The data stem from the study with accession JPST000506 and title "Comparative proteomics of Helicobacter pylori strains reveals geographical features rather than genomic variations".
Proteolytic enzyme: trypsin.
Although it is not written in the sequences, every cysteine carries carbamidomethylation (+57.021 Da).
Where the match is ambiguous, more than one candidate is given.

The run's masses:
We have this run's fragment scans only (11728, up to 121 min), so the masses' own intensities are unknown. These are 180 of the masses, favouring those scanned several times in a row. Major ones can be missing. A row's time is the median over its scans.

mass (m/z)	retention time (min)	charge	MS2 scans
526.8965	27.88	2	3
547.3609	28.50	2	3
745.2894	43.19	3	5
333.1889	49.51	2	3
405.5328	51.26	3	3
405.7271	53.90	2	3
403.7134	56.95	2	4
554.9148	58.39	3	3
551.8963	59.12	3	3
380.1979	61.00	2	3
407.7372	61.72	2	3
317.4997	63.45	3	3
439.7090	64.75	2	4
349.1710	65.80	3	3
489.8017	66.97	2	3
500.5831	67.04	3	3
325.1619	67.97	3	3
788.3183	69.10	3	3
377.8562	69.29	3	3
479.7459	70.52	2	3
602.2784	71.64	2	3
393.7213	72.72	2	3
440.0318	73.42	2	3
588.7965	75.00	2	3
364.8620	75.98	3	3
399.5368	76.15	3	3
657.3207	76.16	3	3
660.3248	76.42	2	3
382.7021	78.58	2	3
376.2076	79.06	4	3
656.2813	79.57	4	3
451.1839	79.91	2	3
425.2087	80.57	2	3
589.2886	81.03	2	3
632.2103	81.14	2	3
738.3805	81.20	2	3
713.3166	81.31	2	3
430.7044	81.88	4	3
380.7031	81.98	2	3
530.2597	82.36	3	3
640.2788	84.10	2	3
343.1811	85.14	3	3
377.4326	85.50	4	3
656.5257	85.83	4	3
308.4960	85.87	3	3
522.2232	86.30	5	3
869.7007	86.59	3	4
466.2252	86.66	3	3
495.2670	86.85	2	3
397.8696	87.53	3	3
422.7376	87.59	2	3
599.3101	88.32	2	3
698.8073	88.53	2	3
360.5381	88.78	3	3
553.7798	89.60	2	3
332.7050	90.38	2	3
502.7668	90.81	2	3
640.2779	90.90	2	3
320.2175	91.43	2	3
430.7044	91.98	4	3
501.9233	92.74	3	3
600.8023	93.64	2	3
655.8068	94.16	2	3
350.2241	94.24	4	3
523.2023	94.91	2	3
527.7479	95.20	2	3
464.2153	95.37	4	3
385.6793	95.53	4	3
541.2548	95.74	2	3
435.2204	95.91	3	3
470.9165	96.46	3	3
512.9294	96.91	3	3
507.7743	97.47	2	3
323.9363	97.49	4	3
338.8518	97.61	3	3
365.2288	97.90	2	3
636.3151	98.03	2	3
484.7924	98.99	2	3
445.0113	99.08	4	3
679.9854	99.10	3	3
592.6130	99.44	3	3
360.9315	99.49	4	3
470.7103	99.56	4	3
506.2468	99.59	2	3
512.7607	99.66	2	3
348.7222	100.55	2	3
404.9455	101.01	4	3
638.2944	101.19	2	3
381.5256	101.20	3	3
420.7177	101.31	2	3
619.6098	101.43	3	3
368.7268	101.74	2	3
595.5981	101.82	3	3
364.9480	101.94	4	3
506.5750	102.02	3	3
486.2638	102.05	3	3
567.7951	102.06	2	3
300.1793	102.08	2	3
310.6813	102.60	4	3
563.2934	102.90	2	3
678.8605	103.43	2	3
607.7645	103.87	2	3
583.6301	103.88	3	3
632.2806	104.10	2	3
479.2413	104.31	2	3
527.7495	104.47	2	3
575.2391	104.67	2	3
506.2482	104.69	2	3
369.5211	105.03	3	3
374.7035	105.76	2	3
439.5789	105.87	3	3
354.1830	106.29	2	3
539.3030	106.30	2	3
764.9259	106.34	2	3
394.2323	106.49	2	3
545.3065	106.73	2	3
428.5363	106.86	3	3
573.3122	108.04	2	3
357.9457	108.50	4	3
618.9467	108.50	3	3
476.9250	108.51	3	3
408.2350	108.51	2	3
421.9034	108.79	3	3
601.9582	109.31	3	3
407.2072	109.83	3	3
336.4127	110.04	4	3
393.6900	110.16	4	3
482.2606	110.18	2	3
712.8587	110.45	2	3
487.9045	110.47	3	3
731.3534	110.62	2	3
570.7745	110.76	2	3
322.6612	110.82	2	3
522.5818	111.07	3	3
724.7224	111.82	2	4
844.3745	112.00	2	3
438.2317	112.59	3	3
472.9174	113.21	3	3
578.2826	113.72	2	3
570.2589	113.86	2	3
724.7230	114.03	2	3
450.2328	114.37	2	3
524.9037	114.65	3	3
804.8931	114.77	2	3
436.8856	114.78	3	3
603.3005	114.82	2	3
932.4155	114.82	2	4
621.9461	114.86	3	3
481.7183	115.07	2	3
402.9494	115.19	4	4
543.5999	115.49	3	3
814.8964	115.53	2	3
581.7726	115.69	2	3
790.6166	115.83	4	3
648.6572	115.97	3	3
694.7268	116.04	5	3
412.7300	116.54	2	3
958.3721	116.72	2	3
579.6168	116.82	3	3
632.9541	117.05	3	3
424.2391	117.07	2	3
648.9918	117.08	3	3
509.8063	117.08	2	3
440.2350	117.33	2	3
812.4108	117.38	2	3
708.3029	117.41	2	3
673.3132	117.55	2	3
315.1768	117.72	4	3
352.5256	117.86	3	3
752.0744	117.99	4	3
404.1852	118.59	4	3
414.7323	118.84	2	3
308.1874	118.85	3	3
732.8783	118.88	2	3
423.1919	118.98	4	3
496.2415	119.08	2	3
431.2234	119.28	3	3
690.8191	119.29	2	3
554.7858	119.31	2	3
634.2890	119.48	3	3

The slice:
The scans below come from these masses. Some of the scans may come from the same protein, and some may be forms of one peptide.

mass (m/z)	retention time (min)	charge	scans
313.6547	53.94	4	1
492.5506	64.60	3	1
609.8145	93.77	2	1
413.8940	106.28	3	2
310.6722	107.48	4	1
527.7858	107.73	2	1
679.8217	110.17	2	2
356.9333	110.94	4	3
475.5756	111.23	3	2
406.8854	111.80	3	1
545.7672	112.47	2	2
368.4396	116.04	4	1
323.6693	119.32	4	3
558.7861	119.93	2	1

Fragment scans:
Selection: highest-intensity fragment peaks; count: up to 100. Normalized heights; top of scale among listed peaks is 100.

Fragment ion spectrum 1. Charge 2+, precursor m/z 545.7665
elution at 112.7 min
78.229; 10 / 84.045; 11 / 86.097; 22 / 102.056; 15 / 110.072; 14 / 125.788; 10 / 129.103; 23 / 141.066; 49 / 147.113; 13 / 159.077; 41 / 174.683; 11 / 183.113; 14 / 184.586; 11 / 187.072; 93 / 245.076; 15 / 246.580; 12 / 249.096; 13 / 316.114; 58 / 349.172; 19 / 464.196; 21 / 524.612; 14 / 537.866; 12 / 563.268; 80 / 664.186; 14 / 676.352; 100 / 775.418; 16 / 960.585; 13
Peptide candidates: {"ADEVIVDSDK": 0.99}
Peak identities: 147.113: y1+; 349.172: y3+; 464.196: y4+; 563.268: y5+; 676.352: y6+; 775.418: y7+; 187.072: b2+; 316.114: b3+; 129.103: y1-H2O+; 159.077: a2+; 245.076: int DE; 84.045: immonium E-H2O; 86.097: immonium L/I; 102.056: immonium E

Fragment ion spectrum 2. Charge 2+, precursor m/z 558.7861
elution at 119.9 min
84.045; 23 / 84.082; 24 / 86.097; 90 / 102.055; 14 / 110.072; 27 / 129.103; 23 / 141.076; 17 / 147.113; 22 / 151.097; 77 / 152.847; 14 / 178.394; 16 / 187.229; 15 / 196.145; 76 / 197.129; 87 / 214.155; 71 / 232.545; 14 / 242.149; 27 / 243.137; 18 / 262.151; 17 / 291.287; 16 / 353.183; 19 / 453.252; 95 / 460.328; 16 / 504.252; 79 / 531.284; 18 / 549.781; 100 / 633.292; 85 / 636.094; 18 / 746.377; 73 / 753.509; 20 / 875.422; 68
Peptide candidates: {"QIELENQSR": 0.99}
Peak identities: 262.151: y2+; 504.252: y4+; 633.292: y5+; 746.377: y6+; 875.422: y7+; 242.149: b2+; 353.183: b3-H2O+; 214.155: a2+; 549.781: prec-H2O++; 84.045: immonium E-H2O; 86.097: immonium L/I; 102.055: immonium E

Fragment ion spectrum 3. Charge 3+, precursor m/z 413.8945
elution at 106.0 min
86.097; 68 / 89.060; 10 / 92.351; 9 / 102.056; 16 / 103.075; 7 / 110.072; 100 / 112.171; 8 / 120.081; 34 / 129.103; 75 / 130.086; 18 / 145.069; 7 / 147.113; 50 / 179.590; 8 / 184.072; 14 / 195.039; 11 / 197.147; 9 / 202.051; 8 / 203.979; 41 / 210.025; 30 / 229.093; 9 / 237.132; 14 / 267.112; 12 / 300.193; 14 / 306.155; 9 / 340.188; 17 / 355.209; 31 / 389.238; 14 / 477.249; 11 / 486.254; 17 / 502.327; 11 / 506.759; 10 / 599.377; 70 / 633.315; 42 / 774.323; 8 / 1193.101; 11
Peptide candidates: {"KVHELFMHAK": 0.99}
Peak identities: 147.113: y1+; 355.209: y3+; 486.254: y4+; 633.315: y5+; 506.759: y8++; 129.103: y1-H2O+; 130.086: y1-NH3+; 477.249: b4-NH3+; 86.097: immonium L/I; 102.056: immonium E; 110.072: immonium H; 120.081: immonium F

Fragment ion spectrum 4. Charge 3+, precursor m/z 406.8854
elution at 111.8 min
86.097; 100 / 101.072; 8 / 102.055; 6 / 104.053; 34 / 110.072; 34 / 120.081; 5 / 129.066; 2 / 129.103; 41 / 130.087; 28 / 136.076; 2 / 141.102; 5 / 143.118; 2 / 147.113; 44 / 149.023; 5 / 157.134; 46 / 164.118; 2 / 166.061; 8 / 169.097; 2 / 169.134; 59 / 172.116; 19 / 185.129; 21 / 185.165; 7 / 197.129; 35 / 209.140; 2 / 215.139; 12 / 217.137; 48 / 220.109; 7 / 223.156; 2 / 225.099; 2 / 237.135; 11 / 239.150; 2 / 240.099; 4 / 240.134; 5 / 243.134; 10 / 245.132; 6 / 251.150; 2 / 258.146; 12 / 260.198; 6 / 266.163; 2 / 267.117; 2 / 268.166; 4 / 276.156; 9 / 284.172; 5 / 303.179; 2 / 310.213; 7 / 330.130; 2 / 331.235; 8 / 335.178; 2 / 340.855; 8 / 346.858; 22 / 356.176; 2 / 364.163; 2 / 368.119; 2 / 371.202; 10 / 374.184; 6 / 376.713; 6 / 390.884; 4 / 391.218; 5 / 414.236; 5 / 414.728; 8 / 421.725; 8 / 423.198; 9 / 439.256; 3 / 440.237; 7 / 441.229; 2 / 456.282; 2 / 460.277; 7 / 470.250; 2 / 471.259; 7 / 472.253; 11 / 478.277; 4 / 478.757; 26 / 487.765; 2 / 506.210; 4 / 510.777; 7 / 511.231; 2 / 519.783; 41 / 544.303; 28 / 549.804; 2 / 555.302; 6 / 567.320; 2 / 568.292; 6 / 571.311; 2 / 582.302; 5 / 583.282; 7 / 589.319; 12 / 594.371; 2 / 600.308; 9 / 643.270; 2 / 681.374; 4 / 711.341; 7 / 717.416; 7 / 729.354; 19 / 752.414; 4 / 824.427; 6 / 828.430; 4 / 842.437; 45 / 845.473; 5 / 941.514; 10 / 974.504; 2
Peptide candidates: {"MLEQKEEALK": 0.99}
Peak identities: 147.113: y1+; 260.198: y2+; 331.235: y3+; 460.277: y4+; 589.319: y5+; 717.416: y6+; 845.473: y7+; 487.765: y8++; 544.303: y9++; 245.132: b2+; 129.103: y1-H2O+; 130.087: y1-NH3+; 571.311: y5-H2O+; 414.236: y7-H2O++; 414.728: y7-NH3++; 478.757: y8-H2O++; 217.137: a2+; 330.130: int EEA; 86.097: immonium L/I; 101.072: immonium Q; 102.055: immonium E; 104.053: immonium M

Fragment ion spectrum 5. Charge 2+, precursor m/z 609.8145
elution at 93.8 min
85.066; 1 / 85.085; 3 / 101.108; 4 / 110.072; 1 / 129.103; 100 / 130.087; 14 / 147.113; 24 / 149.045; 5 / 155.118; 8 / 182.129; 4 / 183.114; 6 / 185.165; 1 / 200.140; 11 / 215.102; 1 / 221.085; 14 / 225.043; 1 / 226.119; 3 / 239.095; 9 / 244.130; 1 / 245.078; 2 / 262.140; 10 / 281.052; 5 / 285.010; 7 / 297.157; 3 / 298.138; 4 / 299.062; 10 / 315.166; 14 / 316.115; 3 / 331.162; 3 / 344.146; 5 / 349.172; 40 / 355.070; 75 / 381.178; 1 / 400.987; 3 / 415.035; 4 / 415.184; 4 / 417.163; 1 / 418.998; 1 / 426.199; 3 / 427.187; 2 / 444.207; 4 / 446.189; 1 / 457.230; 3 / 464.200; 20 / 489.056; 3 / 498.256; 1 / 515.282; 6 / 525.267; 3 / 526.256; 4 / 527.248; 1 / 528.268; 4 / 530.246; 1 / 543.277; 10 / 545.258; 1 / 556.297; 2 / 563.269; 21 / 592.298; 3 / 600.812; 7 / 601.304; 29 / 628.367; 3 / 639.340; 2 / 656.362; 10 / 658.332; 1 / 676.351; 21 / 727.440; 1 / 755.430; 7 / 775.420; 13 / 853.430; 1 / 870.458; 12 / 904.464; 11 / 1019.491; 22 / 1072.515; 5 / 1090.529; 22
Relative to scan 1, this peptide measures about 128.10 Da heavier. Shared peaks include that scan's y1+, y3+, y4+, y5+, y6+ and y7+. Shifted by that mass: scan 1's b2+ to 315.166 (b3+ here), b3+ to 444.207 (b4+ here).
Peptide candidates: {"KADEVIVDSDK": 0.99}
Peak identities: 147.113: y1+; 262.140: y2+; 349.172: y3+; 464.200: y4+; 563.269: y5+; 676.351: y6+; 775.420: y7+; 904.464: y8+; 1019.491: y9+; 1090.529: y10+; 200.140: b2+; 315.166: b3+; 444.207: b4+; 543.277: b5+; 656.362: b6+; 755.430: b7+; 870.458: b8+; 1072.515: b10+; 129.103: y1-H2O+; 130.087: y1-NH3+; 244.130: y2-H2O+; 331.162: y3-H2O+; 446.189: y4-H2O+; 545.258: y5-H2O+; 182.129: b2-H2O+; 183.114: b2-NH3+; 297.157: b3-H2O+; 298.138: b3-NH3+; 426.199: b4-H2O+; 427.187: b4-NH3+; 525.267: b5-H2O+; 526.256: b5-NH3+; 639.340: b6-NH3+; 853.430: b8-NH3+; 101.108: a1+; 515.282: a5+; 628.367: a6+; 727.440: a7+; 600.812: prec-H2O++; 601.304: prec-NH3++; 215.102: int VD; 245.078: int DE; 316.115: int ADE; 344.146: int DEV; 415.184: int ADEV; 417.163: int VDSD; 457.230: int DEVI

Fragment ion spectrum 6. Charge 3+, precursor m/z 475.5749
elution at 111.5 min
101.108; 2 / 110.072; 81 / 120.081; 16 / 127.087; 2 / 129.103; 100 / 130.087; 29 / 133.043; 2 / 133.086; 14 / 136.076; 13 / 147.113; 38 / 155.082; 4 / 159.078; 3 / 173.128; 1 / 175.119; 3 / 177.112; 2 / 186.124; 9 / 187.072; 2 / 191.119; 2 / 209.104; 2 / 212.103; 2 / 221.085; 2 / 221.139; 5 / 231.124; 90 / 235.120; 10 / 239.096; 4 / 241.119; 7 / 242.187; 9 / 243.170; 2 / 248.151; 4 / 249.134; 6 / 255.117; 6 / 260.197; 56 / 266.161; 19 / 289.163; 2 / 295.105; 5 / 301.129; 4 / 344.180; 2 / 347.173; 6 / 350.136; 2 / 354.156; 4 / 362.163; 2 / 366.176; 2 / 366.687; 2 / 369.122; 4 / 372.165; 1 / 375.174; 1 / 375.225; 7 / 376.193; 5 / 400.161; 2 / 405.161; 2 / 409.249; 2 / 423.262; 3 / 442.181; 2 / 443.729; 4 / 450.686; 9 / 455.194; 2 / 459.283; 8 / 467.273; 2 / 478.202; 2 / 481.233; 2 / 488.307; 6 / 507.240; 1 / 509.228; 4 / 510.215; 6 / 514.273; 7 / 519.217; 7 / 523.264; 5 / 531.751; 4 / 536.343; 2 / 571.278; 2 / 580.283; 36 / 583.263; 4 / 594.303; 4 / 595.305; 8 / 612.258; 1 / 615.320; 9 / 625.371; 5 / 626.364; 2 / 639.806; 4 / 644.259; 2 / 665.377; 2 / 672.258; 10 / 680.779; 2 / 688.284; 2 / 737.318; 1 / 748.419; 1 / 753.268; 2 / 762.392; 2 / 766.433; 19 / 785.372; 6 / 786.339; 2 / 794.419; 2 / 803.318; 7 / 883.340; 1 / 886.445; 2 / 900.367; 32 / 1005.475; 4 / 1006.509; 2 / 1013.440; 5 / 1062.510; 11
Peptide candidates: {"KHPGGYCHIDLK": 0.99}
Peak identities: 147.113: y1+; 260.197: y2+; 375.225: y3+; 488.307: y4+; 625.371: y5+; 1005.475: y8+; 1062.510: y9+; 531.751: y9++; 580.283: y10++; 266.161: b2+; 583.263: b10++; 639.806: b11++; 129.103: y1-H2O+; 130.087: y1-NH3+; 242.187: y2-H2O+; 243.170: y2-NH3+; 571.278: y10-H2O++; 248.151: b2-H2O+; 249.134: b2-NH3+; 101.108: a1+; 212.103: int PGG; 366.176: int HID; 672.258: int PGGYCH; 110.072: immonium H; 133.043: immonium C(cam); 136.076: immonium Y

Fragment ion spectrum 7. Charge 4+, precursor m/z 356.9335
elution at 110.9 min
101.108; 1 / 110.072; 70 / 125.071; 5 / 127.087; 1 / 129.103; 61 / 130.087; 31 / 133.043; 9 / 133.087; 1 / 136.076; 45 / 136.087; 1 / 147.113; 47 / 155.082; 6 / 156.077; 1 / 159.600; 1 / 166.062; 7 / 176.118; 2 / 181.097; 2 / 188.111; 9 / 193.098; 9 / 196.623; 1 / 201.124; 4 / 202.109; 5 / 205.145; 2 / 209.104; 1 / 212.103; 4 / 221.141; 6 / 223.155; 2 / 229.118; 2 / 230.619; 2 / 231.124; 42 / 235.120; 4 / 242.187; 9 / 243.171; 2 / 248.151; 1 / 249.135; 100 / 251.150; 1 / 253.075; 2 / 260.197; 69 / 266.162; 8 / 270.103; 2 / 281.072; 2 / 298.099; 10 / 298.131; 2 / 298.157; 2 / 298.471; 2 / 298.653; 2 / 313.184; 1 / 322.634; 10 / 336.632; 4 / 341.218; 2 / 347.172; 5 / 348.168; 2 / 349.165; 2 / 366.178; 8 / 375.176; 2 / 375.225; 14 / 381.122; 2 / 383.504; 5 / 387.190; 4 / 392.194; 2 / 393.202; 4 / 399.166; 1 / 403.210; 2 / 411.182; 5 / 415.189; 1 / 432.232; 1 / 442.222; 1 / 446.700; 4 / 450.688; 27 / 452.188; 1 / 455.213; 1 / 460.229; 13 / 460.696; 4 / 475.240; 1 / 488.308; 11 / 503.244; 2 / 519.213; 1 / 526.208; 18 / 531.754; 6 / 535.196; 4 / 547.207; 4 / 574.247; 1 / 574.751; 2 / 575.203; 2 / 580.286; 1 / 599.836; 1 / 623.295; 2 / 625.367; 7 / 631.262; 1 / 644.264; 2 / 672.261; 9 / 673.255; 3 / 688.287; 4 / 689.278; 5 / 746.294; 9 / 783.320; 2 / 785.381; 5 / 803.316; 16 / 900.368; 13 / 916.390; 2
The same neutral mass as scan 6, at another charge. Recurring here: that scan's b2+, y1+, y2+, y3+, y4+, y5+, y9++ and y10++.
Peptide candidates: {"KHPGGYCHIDLK": 0.99}
Peak identities: 147.113: y1+; 260.197: y2+; 375.225: y3+; 488.308: y4+; 625.367: y5+; 313.184: y5++; 393.202: y6++; 503.244: y8++; 531.754: y9++; 580.286: y10++; 387.190: y10+++; 266.162: b2+; 129.103: y1-H2O+; 130.087: y1-NH3+; 242.187: y2-H2O+; 243.171: y2-NH3+; 248.151: b2-H2O+; 249.135: b2-NH3+; 125.071: b2-NH3++; 403.210: b4-NH3+; 202.109: b4-NH3++; 460.229: b5-NH3+; 230.619: b5-NH3++; 623.295: b6-NH3+; 783.320: b7-NH3+; 460.696: b8-NH3++; 574.751: b10-NH3++; 101.108: a1+; 127.087: int PG-CO; 155.082: int PG; 201.124: int ID-CO; 212.103: int PGG; 223.155: int HI-CO; 229.118: int ID; 235.120: int HP; 251.150: int HI; 270.103: int CH-CO; 298.099: int CH; 366.178: int HID; 381.122: int GYC; 411.182: int CHI; 526.208: int CHID; 535.196: int PGGYC; 574.247: int YCHI; 672.261: int PGGYCH; 110.072: immonium H; 133.043: immonium C(cam); 136.076: immonium Y

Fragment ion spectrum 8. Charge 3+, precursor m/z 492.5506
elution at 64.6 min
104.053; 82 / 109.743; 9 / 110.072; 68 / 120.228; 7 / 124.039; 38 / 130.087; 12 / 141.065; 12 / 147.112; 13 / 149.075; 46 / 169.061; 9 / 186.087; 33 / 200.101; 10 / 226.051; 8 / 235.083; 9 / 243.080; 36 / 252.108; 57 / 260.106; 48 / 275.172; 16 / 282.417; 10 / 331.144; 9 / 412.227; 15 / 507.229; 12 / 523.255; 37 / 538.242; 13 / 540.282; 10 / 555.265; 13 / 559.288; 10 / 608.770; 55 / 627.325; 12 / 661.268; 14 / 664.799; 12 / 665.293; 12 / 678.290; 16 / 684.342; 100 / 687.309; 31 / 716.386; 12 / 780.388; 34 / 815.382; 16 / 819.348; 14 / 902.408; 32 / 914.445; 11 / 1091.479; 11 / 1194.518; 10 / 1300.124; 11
Peptide candidates: {"MQASENMGSQHQK": 0.99}
Peak identities: 147.112: y1+; 275.172: y2+; 412.227: y3+; 540.282: y4+; 627.325: y5+; 684.342: y6+; 815.382: y7+; 608.770: y11++; 260.106: b2+; 331.144: b3+; 661.268: b6+; 130.087: y1-NH3+; 523.255: y4-NH3+; 243.080: b2-NH3+; 200.101: int QA; 104.053: immonium M; 110.072: immonium H

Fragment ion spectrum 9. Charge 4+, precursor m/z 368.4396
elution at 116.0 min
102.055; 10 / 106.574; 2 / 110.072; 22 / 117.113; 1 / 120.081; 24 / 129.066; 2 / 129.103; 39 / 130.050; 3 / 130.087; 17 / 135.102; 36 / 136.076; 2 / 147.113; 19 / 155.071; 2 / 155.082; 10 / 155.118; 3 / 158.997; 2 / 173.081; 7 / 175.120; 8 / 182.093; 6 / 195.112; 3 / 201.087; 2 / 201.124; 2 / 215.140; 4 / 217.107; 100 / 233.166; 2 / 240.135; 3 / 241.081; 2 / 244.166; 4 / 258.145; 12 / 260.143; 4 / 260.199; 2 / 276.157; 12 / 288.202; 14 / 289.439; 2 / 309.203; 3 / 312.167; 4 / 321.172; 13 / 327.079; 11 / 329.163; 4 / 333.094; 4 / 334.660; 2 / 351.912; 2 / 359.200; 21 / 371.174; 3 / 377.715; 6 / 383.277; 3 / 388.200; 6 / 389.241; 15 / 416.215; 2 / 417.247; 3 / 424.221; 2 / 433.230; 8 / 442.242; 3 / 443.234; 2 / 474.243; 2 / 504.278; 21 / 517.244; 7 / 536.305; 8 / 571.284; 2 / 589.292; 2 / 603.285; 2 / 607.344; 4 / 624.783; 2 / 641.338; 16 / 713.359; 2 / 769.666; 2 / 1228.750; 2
Peptide candidates: {"KMQEAEIHSEIR": 0.99}
Peak identities: 175.120: y1+; 288.202: y2+; 417.247: y3+; 504.278: y4+; 641.338: y5+; 321.172: y5++; 377.715: y6++; 442.242: y7++; 260.143: b2+; 388.200: b3+; 517.244: b4+; 312.167: y5-H2O++; 433.230: y7-H2O++; 371.174: b3-NH3+; 102.055: immonium E; 110.072: immonium H

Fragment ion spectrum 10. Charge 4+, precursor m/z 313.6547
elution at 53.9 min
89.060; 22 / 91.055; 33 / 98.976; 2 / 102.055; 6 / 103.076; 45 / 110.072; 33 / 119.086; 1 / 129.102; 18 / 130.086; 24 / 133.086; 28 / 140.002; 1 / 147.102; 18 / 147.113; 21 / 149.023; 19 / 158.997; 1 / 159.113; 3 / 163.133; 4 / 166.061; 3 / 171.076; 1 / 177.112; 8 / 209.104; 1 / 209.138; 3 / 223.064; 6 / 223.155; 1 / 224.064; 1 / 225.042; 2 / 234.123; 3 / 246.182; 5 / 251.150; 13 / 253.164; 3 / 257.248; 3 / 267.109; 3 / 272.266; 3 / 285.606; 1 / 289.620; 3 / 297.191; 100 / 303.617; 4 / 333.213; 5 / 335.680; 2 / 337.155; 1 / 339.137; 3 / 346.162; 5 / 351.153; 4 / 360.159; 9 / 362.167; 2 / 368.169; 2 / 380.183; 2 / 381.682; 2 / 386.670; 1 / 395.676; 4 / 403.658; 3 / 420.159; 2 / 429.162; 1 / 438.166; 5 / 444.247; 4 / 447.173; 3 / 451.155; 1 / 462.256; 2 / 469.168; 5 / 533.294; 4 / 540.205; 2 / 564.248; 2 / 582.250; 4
Peptide candidates: {"LHESDHAESVK": 0.99}
Peak identities: 147.113: y1+; 246.182: y2+; 333.213: y3+; 462.256: y4+; 533.294: y5+; 335.680: y6++; 251.150: b2+; 582.250: b5+; 360.159: b6++; 395.676: b7++; 129.102: y1-H2O+; 130.086: y1-NH3+; 444.247: y4-H2O+; 351.153: b6-H2O++; 386.670: b7-H2O++; 223.155: a2+; 469.168: int HESD; 102.055: immonium E; 110.072: immonium H

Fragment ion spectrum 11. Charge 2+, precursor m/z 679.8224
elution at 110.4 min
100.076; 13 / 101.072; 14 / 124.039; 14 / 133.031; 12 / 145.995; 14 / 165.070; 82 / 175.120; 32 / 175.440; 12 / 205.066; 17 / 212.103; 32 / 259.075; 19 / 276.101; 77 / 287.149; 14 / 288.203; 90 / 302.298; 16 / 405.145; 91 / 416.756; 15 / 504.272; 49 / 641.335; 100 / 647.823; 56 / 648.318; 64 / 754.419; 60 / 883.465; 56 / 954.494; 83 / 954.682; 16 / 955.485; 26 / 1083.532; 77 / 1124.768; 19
Against scan 9, this peptide measures about 112.10 Da lighter. Recurring here: scan 9's y1+, y2+, y4+ and y5+. Moved by the same mass: that scan's b3+ to 276.101 (b2+ here), b4+ to 405.145 (b3+ here).
Peptide candidates: {"M[Oxidation]QEAEIHSEIR": 0.99}
Peak identities: 175.120: y1+; 288.203: y2+; 504.272: y4+; 641.335: y5+; 754.419: y6+; 883.465: y7+; 954.494: y8+; 1083.532: y9+; 276.101: b2+; 405.145: b3+; 212.103: b2-CH4SO+; 259.075: b2-NH3+; 647.823: prec-CH4SO++; 101.072: immonium Q

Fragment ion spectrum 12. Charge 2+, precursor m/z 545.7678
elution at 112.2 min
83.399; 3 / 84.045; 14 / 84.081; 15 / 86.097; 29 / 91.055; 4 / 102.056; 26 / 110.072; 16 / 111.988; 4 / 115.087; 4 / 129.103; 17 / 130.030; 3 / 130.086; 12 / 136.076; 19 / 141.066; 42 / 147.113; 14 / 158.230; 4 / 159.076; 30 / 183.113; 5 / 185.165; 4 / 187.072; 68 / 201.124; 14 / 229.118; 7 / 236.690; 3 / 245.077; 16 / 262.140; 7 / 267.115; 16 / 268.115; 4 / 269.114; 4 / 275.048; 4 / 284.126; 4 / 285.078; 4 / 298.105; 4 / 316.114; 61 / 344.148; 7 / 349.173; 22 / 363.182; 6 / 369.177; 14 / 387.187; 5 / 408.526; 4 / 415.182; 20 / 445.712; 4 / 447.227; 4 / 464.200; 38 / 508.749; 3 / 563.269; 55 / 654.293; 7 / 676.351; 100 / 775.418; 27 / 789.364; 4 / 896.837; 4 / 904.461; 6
Same precursor as scan 1. The peaks in common include that scan's b2+, b3+, y1+, y3+, y4+, y5+, y6+ and y7+.
Peptide candidates: {"ADEVIVDSDK": 0.99}
Peak identities: 147.113: y1+; 262.140: y2+; 349.173: y3+; 464.200: y4+; 563.269: y5+; 676.351: y6+; 775.418: y7+; 904.461: y8+; 187.072: b2+; 316.114: b3+; 415.182: b4+; 129.103: y1-H2O+; 130.086: y1-NH3+; 298.105: b3-H2O+; 159.076: a2+; 387.187: a4+; 201.124: int EV-CO; 229.118: int EV; 245.077: int DE; 344.148: int DEV; 84.045: immonium E-H2O; 84.081: immonium K-NH3; 86.097: immonium L/I; 102.056: immonium E

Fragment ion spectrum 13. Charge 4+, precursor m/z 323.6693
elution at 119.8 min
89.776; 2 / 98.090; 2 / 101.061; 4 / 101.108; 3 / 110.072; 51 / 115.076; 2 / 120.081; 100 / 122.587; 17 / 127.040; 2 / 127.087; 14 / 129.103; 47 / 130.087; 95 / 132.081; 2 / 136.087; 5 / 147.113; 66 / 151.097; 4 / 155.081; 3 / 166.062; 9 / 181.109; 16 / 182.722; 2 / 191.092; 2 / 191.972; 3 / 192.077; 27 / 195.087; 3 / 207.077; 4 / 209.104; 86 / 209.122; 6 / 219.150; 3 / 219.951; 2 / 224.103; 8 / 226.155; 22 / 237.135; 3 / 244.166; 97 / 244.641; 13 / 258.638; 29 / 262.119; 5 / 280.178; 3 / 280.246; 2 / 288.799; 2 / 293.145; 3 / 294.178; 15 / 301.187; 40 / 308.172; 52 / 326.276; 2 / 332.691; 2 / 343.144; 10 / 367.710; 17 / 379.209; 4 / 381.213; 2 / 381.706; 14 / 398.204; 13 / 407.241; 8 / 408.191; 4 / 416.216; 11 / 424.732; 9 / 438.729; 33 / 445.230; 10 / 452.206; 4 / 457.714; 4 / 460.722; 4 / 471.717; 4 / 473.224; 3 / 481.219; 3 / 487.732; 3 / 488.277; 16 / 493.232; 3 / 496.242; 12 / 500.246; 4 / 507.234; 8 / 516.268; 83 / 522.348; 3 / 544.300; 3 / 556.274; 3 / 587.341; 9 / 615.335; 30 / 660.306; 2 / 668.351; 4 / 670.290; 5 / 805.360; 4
Peptide candidates: {"AHLGHVFNDGPK": 0.99}
Peak identities: 147.113: y1+; 244.166: y2+; 122.587: y2++; 301.187: y3+; 151.097: y3++; 416.216: y4+; 209.104: b2+; 379.209: b4+; 516.268: b5+; 258.638: b5++; 615.335: b6+; 308.172: b6++; 381.706: b7++; 438.729: b8++; 496.242: b9++; 129.103: y1-H2O+; 130.087: y1-NH3+; 226.155: y2-H2O+; 398.204: y4-H2O+; 660.306: y6-NH3+; 191.092: b2-H2O+; 487.732: b9-NH3++; 181.109: a2+; 488.277: a5+; 587.341: a6+; 127.087: int GP-CO; 155.081: int GP; 195.087: int GH; 237.135: int HV; 262.119: int FN; 407.241: int LGHV; 445.230: int HLGH; 101.108: immonium K; 110.072: immonium H; 120.081: immonium F

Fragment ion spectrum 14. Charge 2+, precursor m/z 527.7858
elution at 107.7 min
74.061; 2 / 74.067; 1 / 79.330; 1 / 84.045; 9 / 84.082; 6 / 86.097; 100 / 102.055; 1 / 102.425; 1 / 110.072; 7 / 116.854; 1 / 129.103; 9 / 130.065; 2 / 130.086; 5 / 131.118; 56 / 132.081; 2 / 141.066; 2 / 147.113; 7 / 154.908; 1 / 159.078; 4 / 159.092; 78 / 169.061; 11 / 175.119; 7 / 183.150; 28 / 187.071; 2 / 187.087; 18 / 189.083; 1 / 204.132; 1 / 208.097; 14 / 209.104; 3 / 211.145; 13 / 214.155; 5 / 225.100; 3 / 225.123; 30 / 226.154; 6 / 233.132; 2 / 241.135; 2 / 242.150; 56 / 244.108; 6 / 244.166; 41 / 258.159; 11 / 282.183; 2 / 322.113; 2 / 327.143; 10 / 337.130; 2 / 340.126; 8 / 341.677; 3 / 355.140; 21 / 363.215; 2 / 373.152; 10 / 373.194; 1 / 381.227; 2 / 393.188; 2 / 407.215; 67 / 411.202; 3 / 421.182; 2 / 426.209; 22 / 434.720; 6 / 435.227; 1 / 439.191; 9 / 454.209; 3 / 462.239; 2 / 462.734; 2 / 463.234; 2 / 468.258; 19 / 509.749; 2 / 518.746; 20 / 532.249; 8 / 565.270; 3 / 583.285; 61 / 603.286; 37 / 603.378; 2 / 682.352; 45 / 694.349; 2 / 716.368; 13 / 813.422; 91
Peptide candidates: {"LQPLANNER": 0.99}
Peak identities: 175.119: y1+; 532.249: y4+; 603.286: y5+; 716.368: y6+; 813.422: y7+; 407.215: y7++; 242.150: b2+; 462.239: y8-H2O++; 462.734: y8-NH3++; 225.123: b2-NH3+; 214.155: a2+; 183.150: int PL-CO; 211.145: int PL; 282.183: int PLA; 84.045: immonium E-H2O; 86.097: immonium L/I; 102.055: immonium E; 463.234: y8-NH3++ isotope
Probably co-isolated: EGWVDSHPK/2 at m/z 527.75, with 147.113: y1+; 187.071: b2+; 244.166: y2+; 373.152: b3+; 381.227: y3+; 468.258: y4+; 583.285: y5+; 682.352: y6+

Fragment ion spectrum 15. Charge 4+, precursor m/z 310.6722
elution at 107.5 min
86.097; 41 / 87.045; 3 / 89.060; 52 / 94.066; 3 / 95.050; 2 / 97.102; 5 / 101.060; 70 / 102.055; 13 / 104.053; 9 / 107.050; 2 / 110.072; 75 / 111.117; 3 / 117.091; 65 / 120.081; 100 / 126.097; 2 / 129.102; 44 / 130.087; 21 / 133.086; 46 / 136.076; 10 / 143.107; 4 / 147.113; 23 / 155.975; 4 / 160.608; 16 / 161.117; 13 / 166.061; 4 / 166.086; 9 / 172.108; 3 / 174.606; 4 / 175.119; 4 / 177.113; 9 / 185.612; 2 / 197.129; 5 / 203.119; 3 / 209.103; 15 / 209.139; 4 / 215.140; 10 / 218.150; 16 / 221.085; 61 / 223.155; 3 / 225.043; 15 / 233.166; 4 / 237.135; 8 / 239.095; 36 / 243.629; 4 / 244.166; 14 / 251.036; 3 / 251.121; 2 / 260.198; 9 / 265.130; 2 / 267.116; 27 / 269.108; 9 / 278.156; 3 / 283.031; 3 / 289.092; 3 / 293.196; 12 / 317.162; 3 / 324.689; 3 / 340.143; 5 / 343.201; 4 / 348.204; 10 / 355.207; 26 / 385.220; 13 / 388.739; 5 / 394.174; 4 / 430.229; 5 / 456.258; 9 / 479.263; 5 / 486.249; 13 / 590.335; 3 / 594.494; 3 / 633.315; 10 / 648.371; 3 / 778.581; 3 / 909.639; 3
Same neutral mass as scan 3, at another charge, but 2 min later. Shared peaks include that scan's y1+, y3+, y4+ and y5+.
Peptide candidates: {"KVHELFMHAK": 0.99}
Peak identities: 147.113: y1+; 218.150: y2+; 355.207: y3+; 486.249: y4+; 243.629: y4++; 633.315: y5+; 317.162: y5++; 129.102: y1-H2O+; 130.087: y1-NH3+; 348.204: b3-NH3+; 174.606: b3-NH3++; 590.335: b5-NH3+; 340.143: int MHA; 479.263: int VHEL; 86.097: immonium L/I; 102.055: immonium E; 104.053: immonium M; 110.072: immonium H; 120.081: immonium F

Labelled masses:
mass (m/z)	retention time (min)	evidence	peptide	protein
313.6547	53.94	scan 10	LHESDHAESVK	msrAB
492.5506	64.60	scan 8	MQASENMGSQHQK	msrAB
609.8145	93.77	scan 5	KADEVIVDSDK	a variant or close relative of msrAB
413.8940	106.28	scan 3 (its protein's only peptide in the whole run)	KVHELFMHAK	Cell division protein FstH (A0A2A6XEN4) (rests on one peptide)
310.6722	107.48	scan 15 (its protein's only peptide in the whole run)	KVHELFMHAK	Cell division protein FstH (A0A2A6XEN4) (rests on one peptide)
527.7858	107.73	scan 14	LQPLANNER	kdsA
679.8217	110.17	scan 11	M[Oxidation]QEAEIHSEIR	Uncharacterized protein (A0A7K1P1F8)
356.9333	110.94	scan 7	KHPGGYCHIDLK	a variant or close relative of msrAB
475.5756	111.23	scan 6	KHPGGYCHIDLK	a variant or close relative of msrAB
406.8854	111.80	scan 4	MLEQKEEALK	a variant or close relative of DUF2130 domain-containing protein (A0AAE7TRG5)
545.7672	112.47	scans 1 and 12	ADEVIVDSDK	a variant or close relative of msrAB
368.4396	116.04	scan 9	KMQEAEIHSEIR	Uncharacterized protein (A0A7K1P1F8)
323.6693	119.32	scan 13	AHLGHVFNDGPK	msrAB
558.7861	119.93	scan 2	QIELENQSR	DUF2130 domain-containing protein (A0AAE7TRG5)

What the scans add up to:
- Scans 1, 5, 6, 7, 8, 10, 12 and 13: 6 peptides of Peptide methionine sulfoxide reductase MsrA/MsrB (msrAB, O25011) or of its close relatives.
- Scans 2 and 4: 2 peptides of DUF2130 domain-containing protein (HG562_05560, A0AAE7TRG5) or of its close relatives.
- Scans 9 and 11: 2 peptides of Uncharacterized protein (F7218_05550, A0A7K1P1F8). These scans cover residues 65-76 of its 183 residues.